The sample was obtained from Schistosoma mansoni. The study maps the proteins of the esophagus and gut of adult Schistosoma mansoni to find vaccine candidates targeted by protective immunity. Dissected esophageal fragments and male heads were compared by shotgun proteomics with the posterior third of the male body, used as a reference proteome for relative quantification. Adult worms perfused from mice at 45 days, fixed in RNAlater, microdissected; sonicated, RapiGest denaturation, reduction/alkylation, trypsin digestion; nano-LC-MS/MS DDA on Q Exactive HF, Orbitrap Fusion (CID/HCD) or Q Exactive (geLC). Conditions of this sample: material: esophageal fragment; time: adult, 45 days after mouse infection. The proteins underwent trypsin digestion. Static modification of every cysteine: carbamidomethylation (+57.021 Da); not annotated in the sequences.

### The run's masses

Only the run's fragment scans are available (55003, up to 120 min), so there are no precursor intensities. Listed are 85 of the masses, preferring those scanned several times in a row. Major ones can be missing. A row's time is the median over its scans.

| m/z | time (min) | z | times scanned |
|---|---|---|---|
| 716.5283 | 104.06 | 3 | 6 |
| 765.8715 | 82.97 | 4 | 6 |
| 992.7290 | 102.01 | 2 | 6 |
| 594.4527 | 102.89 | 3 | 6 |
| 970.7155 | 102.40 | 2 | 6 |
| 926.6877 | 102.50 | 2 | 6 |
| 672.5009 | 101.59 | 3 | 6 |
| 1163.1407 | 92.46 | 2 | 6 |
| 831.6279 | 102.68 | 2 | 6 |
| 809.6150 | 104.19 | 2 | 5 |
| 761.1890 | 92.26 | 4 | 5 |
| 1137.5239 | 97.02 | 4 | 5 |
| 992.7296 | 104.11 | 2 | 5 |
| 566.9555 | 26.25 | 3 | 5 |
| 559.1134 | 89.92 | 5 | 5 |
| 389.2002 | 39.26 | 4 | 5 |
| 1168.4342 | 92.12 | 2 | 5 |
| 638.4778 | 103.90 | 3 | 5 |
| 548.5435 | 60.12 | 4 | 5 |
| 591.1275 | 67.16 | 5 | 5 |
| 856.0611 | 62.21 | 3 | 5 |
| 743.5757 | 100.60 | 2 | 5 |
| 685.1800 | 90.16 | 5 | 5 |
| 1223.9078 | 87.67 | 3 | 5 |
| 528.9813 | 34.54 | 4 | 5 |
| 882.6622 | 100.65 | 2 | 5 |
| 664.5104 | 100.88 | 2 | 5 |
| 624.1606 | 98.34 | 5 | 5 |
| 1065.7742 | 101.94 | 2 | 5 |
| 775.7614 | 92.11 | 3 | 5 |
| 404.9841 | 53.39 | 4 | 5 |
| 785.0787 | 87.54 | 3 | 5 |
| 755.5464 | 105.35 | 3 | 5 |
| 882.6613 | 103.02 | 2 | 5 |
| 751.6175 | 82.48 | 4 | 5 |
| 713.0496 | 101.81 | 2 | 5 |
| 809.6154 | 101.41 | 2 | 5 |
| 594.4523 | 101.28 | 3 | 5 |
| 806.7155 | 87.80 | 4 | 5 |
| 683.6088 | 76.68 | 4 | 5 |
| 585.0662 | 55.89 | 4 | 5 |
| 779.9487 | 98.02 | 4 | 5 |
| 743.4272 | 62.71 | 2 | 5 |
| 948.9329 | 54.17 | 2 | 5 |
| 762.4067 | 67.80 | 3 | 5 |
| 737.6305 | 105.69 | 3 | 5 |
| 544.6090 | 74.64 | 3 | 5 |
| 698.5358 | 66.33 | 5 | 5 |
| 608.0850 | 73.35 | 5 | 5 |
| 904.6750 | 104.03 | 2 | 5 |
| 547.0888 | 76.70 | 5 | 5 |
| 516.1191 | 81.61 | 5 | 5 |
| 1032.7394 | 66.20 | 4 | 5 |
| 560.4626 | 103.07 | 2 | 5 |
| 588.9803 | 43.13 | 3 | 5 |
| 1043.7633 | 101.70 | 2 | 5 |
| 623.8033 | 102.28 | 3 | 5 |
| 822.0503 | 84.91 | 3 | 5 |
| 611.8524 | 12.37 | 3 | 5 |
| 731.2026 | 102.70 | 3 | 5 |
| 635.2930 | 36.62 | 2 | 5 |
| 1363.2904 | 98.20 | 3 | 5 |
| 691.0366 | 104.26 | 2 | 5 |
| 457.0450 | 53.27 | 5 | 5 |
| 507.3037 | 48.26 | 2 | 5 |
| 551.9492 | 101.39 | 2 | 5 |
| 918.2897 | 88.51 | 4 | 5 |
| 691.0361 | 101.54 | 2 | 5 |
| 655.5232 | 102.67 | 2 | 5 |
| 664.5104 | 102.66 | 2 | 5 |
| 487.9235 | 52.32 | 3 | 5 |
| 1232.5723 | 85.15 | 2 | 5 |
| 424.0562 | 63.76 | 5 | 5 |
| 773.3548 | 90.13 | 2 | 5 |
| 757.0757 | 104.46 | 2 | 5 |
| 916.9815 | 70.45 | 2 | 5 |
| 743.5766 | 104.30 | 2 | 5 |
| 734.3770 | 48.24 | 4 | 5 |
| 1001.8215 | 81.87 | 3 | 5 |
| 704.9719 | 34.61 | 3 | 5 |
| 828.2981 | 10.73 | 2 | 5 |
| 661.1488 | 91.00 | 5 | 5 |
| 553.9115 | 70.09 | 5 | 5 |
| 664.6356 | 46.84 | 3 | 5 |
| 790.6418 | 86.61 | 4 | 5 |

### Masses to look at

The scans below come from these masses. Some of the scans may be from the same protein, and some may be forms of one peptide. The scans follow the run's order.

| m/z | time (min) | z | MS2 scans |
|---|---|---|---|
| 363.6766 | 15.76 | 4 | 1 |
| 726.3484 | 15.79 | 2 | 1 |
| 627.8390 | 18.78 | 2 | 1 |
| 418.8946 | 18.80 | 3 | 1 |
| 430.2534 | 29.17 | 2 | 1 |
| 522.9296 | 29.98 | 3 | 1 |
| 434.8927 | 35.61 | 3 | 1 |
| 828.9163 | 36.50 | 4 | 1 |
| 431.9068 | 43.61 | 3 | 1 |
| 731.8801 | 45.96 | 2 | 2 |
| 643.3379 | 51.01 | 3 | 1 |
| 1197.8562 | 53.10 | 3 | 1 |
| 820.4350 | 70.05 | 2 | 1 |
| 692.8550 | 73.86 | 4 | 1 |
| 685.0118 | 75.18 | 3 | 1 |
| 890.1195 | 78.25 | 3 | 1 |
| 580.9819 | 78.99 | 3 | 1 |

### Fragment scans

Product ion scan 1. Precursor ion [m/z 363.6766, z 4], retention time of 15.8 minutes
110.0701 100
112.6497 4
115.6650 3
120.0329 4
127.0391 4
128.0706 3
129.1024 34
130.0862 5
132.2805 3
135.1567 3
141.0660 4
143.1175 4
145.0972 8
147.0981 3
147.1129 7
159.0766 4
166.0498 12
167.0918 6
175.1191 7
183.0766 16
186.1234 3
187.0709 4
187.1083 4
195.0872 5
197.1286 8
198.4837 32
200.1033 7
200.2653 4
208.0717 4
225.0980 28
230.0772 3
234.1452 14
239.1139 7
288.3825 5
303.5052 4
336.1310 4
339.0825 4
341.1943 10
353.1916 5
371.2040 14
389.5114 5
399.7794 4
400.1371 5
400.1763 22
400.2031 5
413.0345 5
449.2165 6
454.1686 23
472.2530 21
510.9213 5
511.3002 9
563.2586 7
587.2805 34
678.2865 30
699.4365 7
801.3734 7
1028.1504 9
First choice: AQLSHNDVDTHSK
Chance of being right: 99%
Close rivals: nothing close
Source protein: Putative faf1 protein (A0A5K4EGY1)
Assignments:
- 110.07: H immonium
- 587.28: y5
- 129.10: y1-H2O
- 454.17: internal-SHND
- 472.25: y4
- 183.08: b2-NH3
- 371.20: y3
- 234.15: y2
- 147.11: y1
- 200.10: b2
- 801.37: y7
- 130.09: y1-NH3
- 353.19: y3-H2O

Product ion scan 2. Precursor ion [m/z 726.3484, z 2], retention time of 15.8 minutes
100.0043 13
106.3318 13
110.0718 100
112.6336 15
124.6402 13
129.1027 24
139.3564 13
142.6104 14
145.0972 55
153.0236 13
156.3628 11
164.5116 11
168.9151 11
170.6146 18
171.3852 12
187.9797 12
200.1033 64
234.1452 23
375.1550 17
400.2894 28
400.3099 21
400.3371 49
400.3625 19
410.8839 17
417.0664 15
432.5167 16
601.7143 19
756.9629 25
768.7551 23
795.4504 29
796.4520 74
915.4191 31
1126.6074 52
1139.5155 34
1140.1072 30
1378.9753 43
First choice: AQLSHNDVDTHSK
Chance of being right: 90%
Close rivals: nothing close
Source protein: Putative faf1 protein (A0A5K4EGY1)
Assignments:
- 110.07: H immonium
- 200.10: b2
- 1139.52: y10
- 915.42: y8
- 129.10: y1-H2O
- 234.15: y2

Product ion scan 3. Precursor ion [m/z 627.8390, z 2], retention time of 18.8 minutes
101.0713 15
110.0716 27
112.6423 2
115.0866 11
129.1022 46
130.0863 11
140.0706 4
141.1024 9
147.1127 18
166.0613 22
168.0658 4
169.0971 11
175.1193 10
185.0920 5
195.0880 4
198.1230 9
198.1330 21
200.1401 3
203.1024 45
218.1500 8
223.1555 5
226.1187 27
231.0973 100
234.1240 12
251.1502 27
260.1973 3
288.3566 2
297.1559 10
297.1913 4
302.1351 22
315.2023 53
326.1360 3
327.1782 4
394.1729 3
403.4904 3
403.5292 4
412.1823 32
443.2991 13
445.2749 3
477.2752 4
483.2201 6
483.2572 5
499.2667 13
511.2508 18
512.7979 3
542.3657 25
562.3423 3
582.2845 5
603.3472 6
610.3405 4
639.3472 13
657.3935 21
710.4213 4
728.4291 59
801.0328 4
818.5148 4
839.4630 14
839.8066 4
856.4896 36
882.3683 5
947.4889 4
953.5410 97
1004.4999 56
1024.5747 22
First choice: TEAPQADVKPAK
Chance of being right: 99%
Close rivals: nothing close
Source protein: Large ribosomal subunit protein P2 (G4VFI4)
Assignments:
- 231.10: b2
- 953.54: y9
- 728.43: y7
- 315.20: y3
- 129.10: y1-H2O
- 203.10: a2
- 856.49: y8
- 412.18: internal-PQAD
- 226.12: internal-PQ
- 542.37: y5
- 302.14: b3
- 1024.57: y10
- 657.39: y6
- 511.25: internal-PQADV
- 147.11: y1
- 101.07: Q immonium
- 839.46: y8-NH3
- 639.35: internal-PQADVK
- 443.30: y4
- 169.10: internal-AP
- 130.09: y1-NH3
- 297.16: internal-APQ
- 141.10: internal-AP-CO
- 198.12: internal-PQ-CO
- 218.15: y2
- 477.28: y9²⁺
- 710.42: y7-H2O
- 297.19: y3-H2O
- 512.80: y10²⁺
- 200.14: y2-H2O

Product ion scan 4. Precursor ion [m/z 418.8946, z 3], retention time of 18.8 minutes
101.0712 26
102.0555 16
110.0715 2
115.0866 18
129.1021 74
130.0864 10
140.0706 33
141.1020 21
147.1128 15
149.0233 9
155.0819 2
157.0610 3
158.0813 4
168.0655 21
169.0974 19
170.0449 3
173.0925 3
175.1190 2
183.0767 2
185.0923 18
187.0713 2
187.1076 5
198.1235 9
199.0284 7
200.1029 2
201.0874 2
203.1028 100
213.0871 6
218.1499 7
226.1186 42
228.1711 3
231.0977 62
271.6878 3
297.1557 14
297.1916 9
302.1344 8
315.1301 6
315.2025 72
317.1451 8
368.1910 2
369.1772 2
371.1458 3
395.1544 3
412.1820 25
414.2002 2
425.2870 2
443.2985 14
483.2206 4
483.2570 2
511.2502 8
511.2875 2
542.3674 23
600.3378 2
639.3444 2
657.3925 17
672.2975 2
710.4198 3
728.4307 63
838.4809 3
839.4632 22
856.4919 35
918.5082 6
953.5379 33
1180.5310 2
Same neutral mass as scan 3, at another charge and at about the same time. Shared peaks include that scan's y2, y3, y4, y5, y6, y7, y8 and y9.
First choice: TEAPQADVKPAK
Chance of being right: 99%
Close rivals: nothing close
Source protein: Large ribosomal subunit protein P2 (G4VFI4)
Assignments:
- 203.10: a2
- 129.10: y1-H2O
- 315.20: y3
- 728.43: y7
- 231.10: b2
- 226.12: internal-PQ
- 856.49: y8
- 953.54: y9
- 101.07: Q immonium
- 412.18: internal-PQAD
- 542.37: y5
- 839.46: y8-NH3
- 141.10: internal-AP-CO
- 169.10: internal-AP
- 657.39: y6
- 102.06: E immonium
- 147.11: y1
- 297.16: internal-APQ
- 443.30: y4
- 130.09: y1-NH3
- 297.19: y3-H2O
- 198.12: internal-PQ-CO
- 302.13: b3
- 511.25: internal-PQADV
- 218.15: y2
- 213.09: b2-H2O
- 315.13: internal-QAD
- 838.48: y8-H2O
- 228.17: internal-VK
- 173.09: internal-EA-CO
- 710.42: y7-H2O
- 271.69: y5²⁺
- 200.10: internal-QA
- 639.34: internal-PQADVK
- 368.19: internal-APQA
- 183.08: internal-EA-H2O
- 425.29: y4-H2O
- 187.07: internal-AD
- 414.20: internal-QADV
- 201.09: internal-EA

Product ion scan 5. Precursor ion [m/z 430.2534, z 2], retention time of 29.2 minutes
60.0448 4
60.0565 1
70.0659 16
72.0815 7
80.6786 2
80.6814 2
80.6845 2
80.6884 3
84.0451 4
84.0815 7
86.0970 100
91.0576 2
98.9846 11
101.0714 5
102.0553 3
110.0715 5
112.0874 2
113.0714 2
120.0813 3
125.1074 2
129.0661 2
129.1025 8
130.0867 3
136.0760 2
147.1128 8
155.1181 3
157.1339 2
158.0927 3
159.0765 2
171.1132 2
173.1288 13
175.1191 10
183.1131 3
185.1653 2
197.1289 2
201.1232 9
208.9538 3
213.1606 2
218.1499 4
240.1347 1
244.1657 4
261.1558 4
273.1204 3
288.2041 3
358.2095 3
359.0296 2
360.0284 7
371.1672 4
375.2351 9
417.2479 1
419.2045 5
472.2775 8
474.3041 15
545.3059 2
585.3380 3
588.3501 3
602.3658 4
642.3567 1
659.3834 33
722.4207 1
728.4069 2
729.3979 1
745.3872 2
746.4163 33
First choice: LSGQVSLR
Chance of being right: 99%
Close rivals: nothing close
Source protein: Putative heat shock protein (G4VJ99)
Assignments:
- 86.10: L/I immonium
- 659.38: y6
- 746.42: y7
- 474.30: y4
- 173.13: a2
- 175.12: y1
- 201.12: b2
- 375.24: y3
- 72.08: V immonium
- 101.07: Q immonium
- 60.04: S immonium
- 84.05: Q-NH3 immonium
- 602.37: y5
- 183.11: b2-H2O
- 273.12: internal-SGQ
- 585.34: y5-NH3
- 158.09: y1-NH3
- 288.20: y2
- 358.21: y3-NH3
- 728.41: y7-H2O
- 112.09: R-NH3 immonium
- 642.36: y6-NH3
- 240.13: b3-H2O

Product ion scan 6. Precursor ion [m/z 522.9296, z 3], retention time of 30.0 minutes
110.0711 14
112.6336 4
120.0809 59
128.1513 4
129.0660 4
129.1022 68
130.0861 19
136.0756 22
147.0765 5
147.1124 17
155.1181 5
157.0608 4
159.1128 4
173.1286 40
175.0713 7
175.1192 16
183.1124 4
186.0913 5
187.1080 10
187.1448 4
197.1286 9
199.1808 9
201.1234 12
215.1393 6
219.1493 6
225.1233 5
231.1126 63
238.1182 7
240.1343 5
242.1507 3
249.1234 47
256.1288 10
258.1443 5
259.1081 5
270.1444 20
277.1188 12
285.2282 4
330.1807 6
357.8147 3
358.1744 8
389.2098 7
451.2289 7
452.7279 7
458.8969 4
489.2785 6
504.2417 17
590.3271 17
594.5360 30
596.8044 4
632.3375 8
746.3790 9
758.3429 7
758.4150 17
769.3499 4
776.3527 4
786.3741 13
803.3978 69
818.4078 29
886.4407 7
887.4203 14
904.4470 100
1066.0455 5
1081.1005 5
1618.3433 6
First choice: EFVSSITGNKDNQK
Chance of being right: 99%
Close rivals: nothing close
Source protein: Putative heat shock protein (G4VJ99)
Assignments:
- 904.45: y8
- 803.40: y7
- 129.10: y1-H2O
- 120.08: F immonium
- 249.12: a2
- 173.13: internal-SI-CO
- 130.09: y1-NH3
- 504.24: y4
- 147.11: y1
- 887.42: y8-NH3
- 786.37: y7-NH3
- 201.12: internal-SI
- 277.12: b2
- 187.11: internal-VS
- 197.13: internal-IT-H2O
- 746.38: y6
- 632.34: y5
- 358.17: b3-H2O
- 389.21: y3
- 886.44: y8-H2O
- 175.07: internal-SS
- 452.73: y8²⁺
- 215.14: internal-IT
- 147.08: internal-SS-CO
- 259.11: b2-H2O
- 258.14: y2-NH3
- 187.14: internal-IT-CO
- 157.06: internal-SS-H2O
- 159.11: internal-VS-CO
- 183.11: internal-SI-H2O

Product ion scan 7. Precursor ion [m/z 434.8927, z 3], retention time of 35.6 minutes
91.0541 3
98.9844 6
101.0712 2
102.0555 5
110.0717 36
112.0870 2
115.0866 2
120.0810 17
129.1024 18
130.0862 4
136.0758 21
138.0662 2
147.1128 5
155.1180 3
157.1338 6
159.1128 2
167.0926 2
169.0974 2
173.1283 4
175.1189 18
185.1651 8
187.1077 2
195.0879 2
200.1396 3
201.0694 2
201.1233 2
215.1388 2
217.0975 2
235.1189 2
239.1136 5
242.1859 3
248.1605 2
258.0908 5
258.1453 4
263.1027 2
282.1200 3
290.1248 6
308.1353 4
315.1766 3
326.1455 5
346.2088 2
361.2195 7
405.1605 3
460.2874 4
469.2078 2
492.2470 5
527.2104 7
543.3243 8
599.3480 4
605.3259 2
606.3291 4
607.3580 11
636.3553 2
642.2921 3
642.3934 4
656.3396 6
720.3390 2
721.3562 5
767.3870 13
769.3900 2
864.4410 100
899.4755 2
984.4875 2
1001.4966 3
First choice: LSTHPCFVSVR
Chance of being right: 99%
Close rivals: nothing close
Source protein: Putative heat shock protein (G4VJ99)
Assignments:
- 864.44: y7
- 110.07: H immonium
- 175.12: y1
- 120.08: F immonium
- 767.39: y6
- 607.36: y5
- 361.22: y3
- 258.09: internal-PC
- 492.25: y8-H2O²⁺
- 239.11: internal-TH
- 326.15: internal-STH
- 308.14: internal-STH-H2O
- 460.29: y4
- 173.13: a2
- 405.16: internal-PCF
- 1001.50: y8
- 112.09: R-NH3 immonium
- 159.11: internal-VS-CO
- 201.12: b2
- 235.12: internal-HP
- 169.10: internal-VS-H2O
- 187.11: internal-VS

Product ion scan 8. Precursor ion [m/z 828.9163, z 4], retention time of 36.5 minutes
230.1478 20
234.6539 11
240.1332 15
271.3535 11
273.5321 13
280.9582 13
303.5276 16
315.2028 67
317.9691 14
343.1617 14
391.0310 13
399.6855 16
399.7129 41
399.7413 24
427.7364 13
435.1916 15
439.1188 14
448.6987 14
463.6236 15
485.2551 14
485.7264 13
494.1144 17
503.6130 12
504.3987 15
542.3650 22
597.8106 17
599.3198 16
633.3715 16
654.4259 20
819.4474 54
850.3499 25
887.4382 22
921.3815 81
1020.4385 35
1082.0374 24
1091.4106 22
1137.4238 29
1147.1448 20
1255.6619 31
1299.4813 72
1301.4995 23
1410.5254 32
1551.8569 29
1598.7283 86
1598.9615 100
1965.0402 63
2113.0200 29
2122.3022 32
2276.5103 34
First choice: LSSM[+15.9949]PSACAVVSAAPSSAAPAKTEAPQ[+0.9840]ADVKPAK
Chance of being right: 75%
Close rivals: nothing close
Source protein: Large ribosomal subunit protein P2 (G4VFI4), if the peptide is right
Assignments:
- 921.38: b9
- 315.20: y3
- 1965.04: y20
- 1020.44: b10
- 1255.66: y12
- 1551.86: y15
- 850.35: b8
- 542.37: y5
- 240.13: internal-AAP
- 435.19: b4
- 343.16: internal-APSS

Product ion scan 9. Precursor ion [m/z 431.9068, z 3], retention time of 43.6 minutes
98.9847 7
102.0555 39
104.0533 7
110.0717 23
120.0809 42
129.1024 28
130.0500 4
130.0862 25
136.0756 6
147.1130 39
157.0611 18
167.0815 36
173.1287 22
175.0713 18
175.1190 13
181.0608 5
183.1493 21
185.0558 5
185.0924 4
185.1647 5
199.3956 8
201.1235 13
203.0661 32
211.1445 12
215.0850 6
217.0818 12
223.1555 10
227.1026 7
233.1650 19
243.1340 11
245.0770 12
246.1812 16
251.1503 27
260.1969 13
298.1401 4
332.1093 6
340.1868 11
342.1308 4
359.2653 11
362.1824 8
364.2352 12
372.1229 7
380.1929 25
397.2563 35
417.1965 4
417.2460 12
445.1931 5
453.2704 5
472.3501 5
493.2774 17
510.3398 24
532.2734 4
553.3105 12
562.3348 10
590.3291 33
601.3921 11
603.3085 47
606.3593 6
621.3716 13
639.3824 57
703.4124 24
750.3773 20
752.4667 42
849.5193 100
First choice: LSDEPLEIHIK
Chance of being right: 99%
Close rivals: nothing close
Source protein: Putative heat shock protein (G4VJ99)
Assignments:
- 849.52: y7
- 639.38: y5
- 752.47: y6
- 147.11: y1
- 102.06: E immonium
- 397.26: y3
- 590.33: internal-PLEIH
- 129.10: y1-H2O
- 130.09: y1-NH3
- 380.19: internal-EIH
- 703.41: internal-PLEIHI
- 510.34: y4
- 110.07: H immonium
- 173.13: a2
- 493.28: internal-LEIH
- 201.12: b2
- 621.37: y5-H2O
- 260.20: y2
- 364.24: internal-IHI
- 340.19: internal-EPL
- 362.18: internal-EIH-H2O
- 332.11: internal-SDE
- 445.19: b4
- 453.27: internal-PLEI
- 342.13: internal-DEP
- 417.20: a4
- 298.14: b3-H2O

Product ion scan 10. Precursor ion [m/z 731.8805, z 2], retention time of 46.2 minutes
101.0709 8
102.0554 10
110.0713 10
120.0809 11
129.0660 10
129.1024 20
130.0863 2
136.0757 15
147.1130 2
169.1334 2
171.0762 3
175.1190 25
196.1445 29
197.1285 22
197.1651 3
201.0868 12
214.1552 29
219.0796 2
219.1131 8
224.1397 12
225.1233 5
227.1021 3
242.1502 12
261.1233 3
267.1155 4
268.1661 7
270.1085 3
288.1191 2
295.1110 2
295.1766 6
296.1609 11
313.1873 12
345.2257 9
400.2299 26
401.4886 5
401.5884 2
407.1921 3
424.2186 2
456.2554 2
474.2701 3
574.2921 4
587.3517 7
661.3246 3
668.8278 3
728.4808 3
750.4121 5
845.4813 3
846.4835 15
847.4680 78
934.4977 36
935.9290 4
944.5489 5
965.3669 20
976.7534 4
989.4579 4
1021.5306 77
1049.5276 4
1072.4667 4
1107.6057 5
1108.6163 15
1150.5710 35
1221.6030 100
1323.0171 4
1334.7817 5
First choice: QLAESSPYLEAVR
Chance of being right: 99%
Close rivals: nothing close
Source protein: Putative heat shock protein (G4VJ99)
Assignments:
- 1221.60: y11
- 847.47: y7
- 1021.53: y9
- 934.50: y8
- 1150.57: y10
- 214.16: a2
- 175.12: y1
- 136.08: Y immonium
- 201.09: internal-AE
- 313.19: b3
- 242.15: b2
- 224.14: b2-H2O
- 296.16: b3-NH3
- 102.06: E immonium
- 345.23: y3
- 101.07: a1
- 587.35: y5
- 295.18: b3-H2O
- 750.41: y6
- 225.12: b2-NH3
- 261.12: internal-PY
- 474.27: y4
- 270.11: internal-AES-H2O
- 288.12: internal-AES
- 424.22: b4-H2O
- 456.26: y4-H2O

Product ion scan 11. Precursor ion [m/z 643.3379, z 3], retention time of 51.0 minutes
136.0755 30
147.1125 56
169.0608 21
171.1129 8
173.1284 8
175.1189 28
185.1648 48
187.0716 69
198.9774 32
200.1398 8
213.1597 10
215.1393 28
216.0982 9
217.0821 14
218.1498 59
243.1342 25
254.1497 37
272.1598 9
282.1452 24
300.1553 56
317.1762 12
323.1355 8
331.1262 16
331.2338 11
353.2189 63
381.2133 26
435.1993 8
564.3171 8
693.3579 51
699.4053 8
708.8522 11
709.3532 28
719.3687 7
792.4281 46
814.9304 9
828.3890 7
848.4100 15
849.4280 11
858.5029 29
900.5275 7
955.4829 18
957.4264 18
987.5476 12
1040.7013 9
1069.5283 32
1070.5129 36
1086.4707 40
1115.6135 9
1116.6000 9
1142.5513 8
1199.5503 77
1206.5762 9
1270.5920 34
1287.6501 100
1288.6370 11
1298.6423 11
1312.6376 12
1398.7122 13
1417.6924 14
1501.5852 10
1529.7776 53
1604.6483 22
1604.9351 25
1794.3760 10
First choice: EGLVIEGDQEIREEIAK
Chance of being right: 99%
Close rivals: nothing close
Source protein: Putative heat shock protein (G4VJ99)
Assignments:
- 1287.65: y11
- 187.07: b2
- 218.15: y2
- 147.11: y1
- 300.16: b3
- 1529.78: y13
- 858.50: y7
- 381.21: b4-H2O
- 282.15: b3-H2O
- 169.06: b2-H2O
- 987.55: y8
- 708.85: y12²⁺
- 331.23: y3
- 1115.61: y9
- 272.16: a3
- 814.93: y14²⁺
- 200.14: y2-H2O

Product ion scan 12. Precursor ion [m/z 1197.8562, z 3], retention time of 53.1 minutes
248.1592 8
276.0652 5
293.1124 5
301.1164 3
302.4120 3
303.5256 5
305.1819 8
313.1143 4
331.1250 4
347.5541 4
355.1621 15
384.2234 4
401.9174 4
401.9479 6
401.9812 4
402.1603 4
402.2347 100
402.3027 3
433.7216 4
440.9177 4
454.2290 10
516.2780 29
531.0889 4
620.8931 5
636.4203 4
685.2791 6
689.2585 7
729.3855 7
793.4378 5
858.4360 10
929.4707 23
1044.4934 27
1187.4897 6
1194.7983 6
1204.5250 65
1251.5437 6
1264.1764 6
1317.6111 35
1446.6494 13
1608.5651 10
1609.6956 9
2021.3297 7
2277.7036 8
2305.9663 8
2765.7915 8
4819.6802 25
First choice: DTNPQEVGSHWSSSGLNGEYEICDAENVNPGTK
Chance of being right: 90%
Close rivals: nothing close
Source protein: Putative heat shock protein (G4VJ99)
Assignments:
- 402.23: y4
- 1204.53: y11
- 1317.61: y12
- 516.28: y5
- 1044.49: y10
- 929.47: y9
- 355.16: internal-PQE
- 1446.65: y13
- 858.44: y8
- 454.23: internal-PQEV
- 1609.70: y14
- 248.16: y2
- 305.18: y3
- 729.39: y7
- 1187.49: y11-NH3
- 685.28: b6
- 1251.54: b11
- 276.07: internal-CD
- 293.11: internal-EY
- 331.13: b3
- 384.22: y4-H2O
- 313.11: b3-H2O
- 301.12: internal-NGE

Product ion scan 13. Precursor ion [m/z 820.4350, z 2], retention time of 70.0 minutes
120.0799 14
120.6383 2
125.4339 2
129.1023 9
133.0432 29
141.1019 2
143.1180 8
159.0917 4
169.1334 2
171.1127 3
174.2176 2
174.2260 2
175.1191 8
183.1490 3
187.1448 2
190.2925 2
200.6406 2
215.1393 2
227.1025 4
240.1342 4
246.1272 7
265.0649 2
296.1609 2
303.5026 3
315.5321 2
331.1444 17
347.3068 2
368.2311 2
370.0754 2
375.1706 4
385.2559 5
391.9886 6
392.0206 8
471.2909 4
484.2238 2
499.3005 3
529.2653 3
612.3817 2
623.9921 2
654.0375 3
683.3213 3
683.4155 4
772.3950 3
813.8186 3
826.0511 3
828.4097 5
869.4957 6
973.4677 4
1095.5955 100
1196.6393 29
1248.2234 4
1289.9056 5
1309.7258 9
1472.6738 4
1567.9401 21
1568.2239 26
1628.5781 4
First choice: GLCITPEWALNPLR
Chance of being right: 99%
Close rivals: nothing close
Source protein: Alpha integrin receptor 1; Putative integrin alpha (A0A3Q0KL07)
Assignments:
- 1095.60: y9
- 1196.64: y10
- 133.04: C(cam) immonium
- 331.14: b3
- 1309.73: y11
- 175.12: y1
- 143.12: a2
- 869.50: y7
- 385.26: y3
- 159.09: W immonium
- 227.10: internal-PE
- 683.42: y6
- 375.17: internal-CIT
- 499.30: y4
- 171.11: b2
- 612.38: y5
- 368.23: y3-NH3
- 187.14: internal-IT-CO
- 215.14: internal-IT

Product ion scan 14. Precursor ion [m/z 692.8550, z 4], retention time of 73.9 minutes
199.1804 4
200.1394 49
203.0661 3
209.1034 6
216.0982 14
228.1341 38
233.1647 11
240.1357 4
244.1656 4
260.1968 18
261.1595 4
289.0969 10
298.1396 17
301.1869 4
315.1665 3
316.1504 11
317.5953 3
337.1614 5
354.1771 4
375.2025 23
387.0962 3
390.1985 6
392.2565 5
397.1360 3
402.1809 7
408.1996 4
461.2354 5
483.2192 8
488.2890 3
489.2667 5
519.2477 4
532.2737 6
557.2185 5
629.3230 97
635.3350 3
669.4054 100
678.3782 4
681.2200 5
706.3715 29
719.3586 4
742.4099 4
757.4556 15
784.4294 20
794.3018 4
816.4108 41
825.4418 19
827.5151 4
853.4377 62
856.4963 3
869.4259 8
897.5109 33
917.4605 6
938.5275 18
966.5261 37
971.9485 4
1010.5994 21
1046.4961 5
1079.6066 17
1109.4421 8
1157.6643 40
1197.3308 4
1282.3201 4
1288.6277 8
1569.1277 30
First choice: MRYLAAFLLCQLGGKETPTENDIK
Chance of being right: 90%
Close rivals: nothing close
Source protein: Large ribosomal subunit protein P2 (G4VFI4)
Assignments:
- 853.44: b7
- 816.41: y7
- 228.13: internal-LGG
- 966.53: b8
- 706.37: b6
- 825.44: a7
- 938.53: a8
- 260.20: y2
- 1079.61: b9
- 1288.63: y12
- 402.18: internal-LCQ
- 917.46: y8
- 1046.50: y9
- 489.27: y4
- 557.22: internal-PTEND
- 678.38: a6
- 719.36: y6
- 315.17: internal-GKE
- 635.34: b5
Likely interfering peptide: DSLLFEECDILIPAANEK (3+), giving b2 203.07, b3 316.15, y3 390.20, y4 461.24, y5 532.27, y6 629.32, y7 742.41, b9 1109.44

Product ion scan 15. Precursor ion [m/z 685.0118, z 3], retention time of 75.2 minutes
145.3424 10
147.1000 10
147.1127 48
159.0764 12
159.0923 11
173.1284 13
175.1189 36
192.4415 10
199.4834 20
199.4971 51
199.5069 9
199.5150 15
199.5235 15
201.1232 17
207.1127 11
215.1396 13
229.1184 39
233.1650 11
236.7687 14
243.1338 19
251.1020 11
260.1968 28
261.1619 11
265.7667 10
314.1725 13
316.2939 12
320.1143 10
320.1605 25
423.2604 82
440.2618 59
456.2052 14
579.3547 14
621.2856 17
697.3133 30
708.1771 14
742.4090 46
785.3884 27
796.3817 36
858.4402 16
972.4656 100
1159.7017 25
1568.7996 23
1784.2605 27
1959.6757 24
First choice: ETDKFISFLDDYGVYLK
Chance of being right: 90%
Close rivals: nothing close
Source protein: Putative heat shock protein (G4VJ99)
Assignments:
- 972.47: y8
- 423.26: y3
- 147.11: y1
- 742.41: y6
- 260.20: y2
- 320.16: internal-YGV
- 621.29: b5
- 456.21: b4-H2O
- 579.35: y5

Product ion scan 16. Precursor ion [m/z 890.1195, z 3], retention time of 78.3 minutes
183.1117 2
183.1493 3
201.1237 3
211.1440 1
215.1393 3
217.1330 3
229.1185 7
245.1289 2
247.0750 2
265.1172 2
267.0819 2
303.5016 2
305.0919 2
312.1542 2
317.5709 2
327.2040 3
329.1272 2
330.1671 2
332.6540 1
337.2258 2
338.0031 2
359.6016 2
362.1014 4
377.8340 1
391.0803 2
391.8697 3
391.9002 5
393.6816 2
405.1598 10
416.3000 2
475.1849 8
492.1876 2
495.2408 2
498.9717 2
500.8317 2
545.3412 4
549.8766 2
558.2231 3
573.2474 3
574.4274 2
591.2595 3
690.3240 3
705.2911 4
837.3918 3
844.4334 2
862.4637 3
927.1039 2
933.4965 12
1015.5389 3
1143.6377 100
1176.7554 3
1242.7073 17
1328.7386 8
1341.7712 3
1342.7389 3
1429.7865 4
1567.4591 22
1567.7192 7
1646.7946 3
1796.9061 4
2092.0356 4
First choice: LDMDLTFPFCSVVPIATTDELRK
Chance of being right: 90%
Close rivals: nothing close
Source protein: Alpha integrin receptor 1; Putative integrin alpha (A0A3Q0KL07)
Assignments:
- 1143.64: y10
- 1242.71: y11
- 933.50: y8
- 405.16: internal-PFC
- 475.18: b4
- 229.12: b2
- 362.10: internal-DMD
- 545.34: y4
- 690.32: internal-PFCSVV
- 591.26: internal-PFCSV
- 215.14: internal-LT
- 862.46: y7
- 183.15: internal-PI-CO
- 1341.77: y12
- 201.12: a2
- 217.13: internal-FP-CO
- 312.15: internal-DLT-H2O
- 330.17: internal-DLT
- 247.08: internal-DM
- 416.30: y3
- 245.13: internal-FP
- 211.14: internal-PI

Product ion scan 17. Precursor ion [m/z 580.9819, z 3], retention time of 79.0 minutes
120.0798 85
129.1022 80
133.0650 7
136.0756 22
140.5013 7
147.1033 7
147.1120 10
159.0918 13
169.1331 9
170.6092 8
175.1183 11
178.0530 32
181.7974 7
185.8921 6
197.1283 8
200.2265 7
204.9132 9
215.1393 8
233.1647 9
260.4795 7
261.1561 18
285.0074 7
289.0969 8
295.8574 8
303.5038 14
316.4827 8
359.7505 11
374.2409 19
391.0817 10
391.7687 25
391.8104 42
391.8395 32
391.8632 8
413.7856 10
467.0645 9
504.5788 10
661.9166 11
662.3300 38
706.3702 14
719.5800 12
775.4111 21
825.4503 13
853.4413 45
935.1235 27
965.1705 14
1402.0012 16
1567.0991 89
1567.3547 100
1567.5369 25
Relative to scan 14, the neutral mass is about 1027.47 Da lighter. The peaks in common include that scan's b6 and b7. Moved by the same mass: scan 14's y12 to 261.16 (y3 here).
First choice: MRYLAAFLLCQLGGK
Chance of being right: 99%
Close rivals: nothing close
Source protein: Large ribosomal subunit protein P2 (G4VFI4)
Assignments:
- 120.08: F immonium
- 129.10: y1-H2O
- 853.44: b7
- 662.33: y6
- 136.08: Y immonium
- 775.41: y7
- 374.24: y4
- 261.16: y3
- 706.37: b6
- 825.45: a7
- 147.11: y1

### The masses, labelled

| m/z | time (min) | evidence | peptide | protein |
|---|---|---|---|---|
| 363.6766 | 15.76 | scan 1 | AQLSHNDVDTHSK | Putative faf1 protein (A0A5K4EGY1) |
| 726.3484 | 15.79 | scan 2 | AQLSHNDVDTHSK | Putative faf1 protein (A0A5K4EGY1) |
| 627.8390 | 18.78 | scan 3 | TEAPQADVKPAK | Large ribosomal subunit protein P2 (G4VFI4) |
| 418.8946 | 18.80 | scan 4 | TEAPQADVKPAK | Large ribosomal subunit protein P2 (G4VFI4) |
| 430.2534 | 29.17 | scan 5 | LSGQVSLR | Putative heat shock protein (G4VJ99) |
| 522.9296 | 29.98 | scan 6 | EFVSSITGNKDNQK | Putative heat shock protein (G4VJ99) |
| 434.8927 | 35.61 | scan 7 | LSTHPCFVSVR | Putative heat shock protein (G4VJ99) |
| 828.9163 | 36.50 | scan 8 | LSSM[+15.9949]PSACAVVSAAPSSAAPAKTEAPQ[+0.9840]ADVKPAK (uncertain) | Large ribosomal subunit protein P2 (G4VFI4), if the peptide is right |
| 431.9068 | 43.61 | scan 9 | LSDEPLEIHIK | Putative heat shock protein (G4VJ99) |
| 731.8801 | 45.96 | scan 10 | QLAESSPYLEAVR | Putative heat shock protein (G4VJ99) |
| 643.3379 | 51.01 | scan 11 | EGLVIEGDQEIREEIAK | Putative heat shock protein (G4VJ99) |
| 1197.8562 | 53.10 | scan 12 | DTNPQEVGSHWSSSGLNGEYEICDAENVNPGTK | Putative heat shock protein (G4VJ99) |
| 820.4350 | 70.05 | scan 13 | GLCITPEWALNPLR | Alpha integrin receptor 1; Putative integrin alpha (A0A3Q0KL07) |
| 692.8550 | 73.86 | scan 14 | MRYLAAFLLCQLGGKETPTENDIK | Large ribosomal subunit protein P2 (G4VFI4) |
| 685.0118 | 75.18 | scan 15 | ETDKFISFLDDYGVYLK | Putative heat shock protein (G4VJ99) |
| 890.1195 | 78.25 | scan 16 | LDMDLTFPFCSVVPIATTDELRK | Alpha integrin receptor 1; Putative integrin alpha (A0A3Q0KL07) |
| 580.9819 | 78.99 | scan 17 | MRYLAAFLLCQLGGK | Large ribosomal subunit protein P2 (G4VFI4) |

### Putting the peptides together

- Scans 3, 4, 14 and 17: 3 peptides of Large ribosomal subunit protein P2 (G4VFI4). These scans cover residues 1-24 and 84-95 of its 114 residues. Scan 8 may belong here too.
- Scans 5, 6, 7, 9, 10, 11, 12 and 15: 8 peptides of Putative heat shock protein (G4VJ99). These scans cover residues 112-130, 166-179, 210-242, 424-457, 497-509 and 594-604 of its 704 residues.
- Scans 13 and 16: 2 peptides of Alpha integrin receptor 1; Putative integrin alpha (A0A3Q0KL07). These scans cover residues 98-120 and 1114-1127 of its 1372 residues.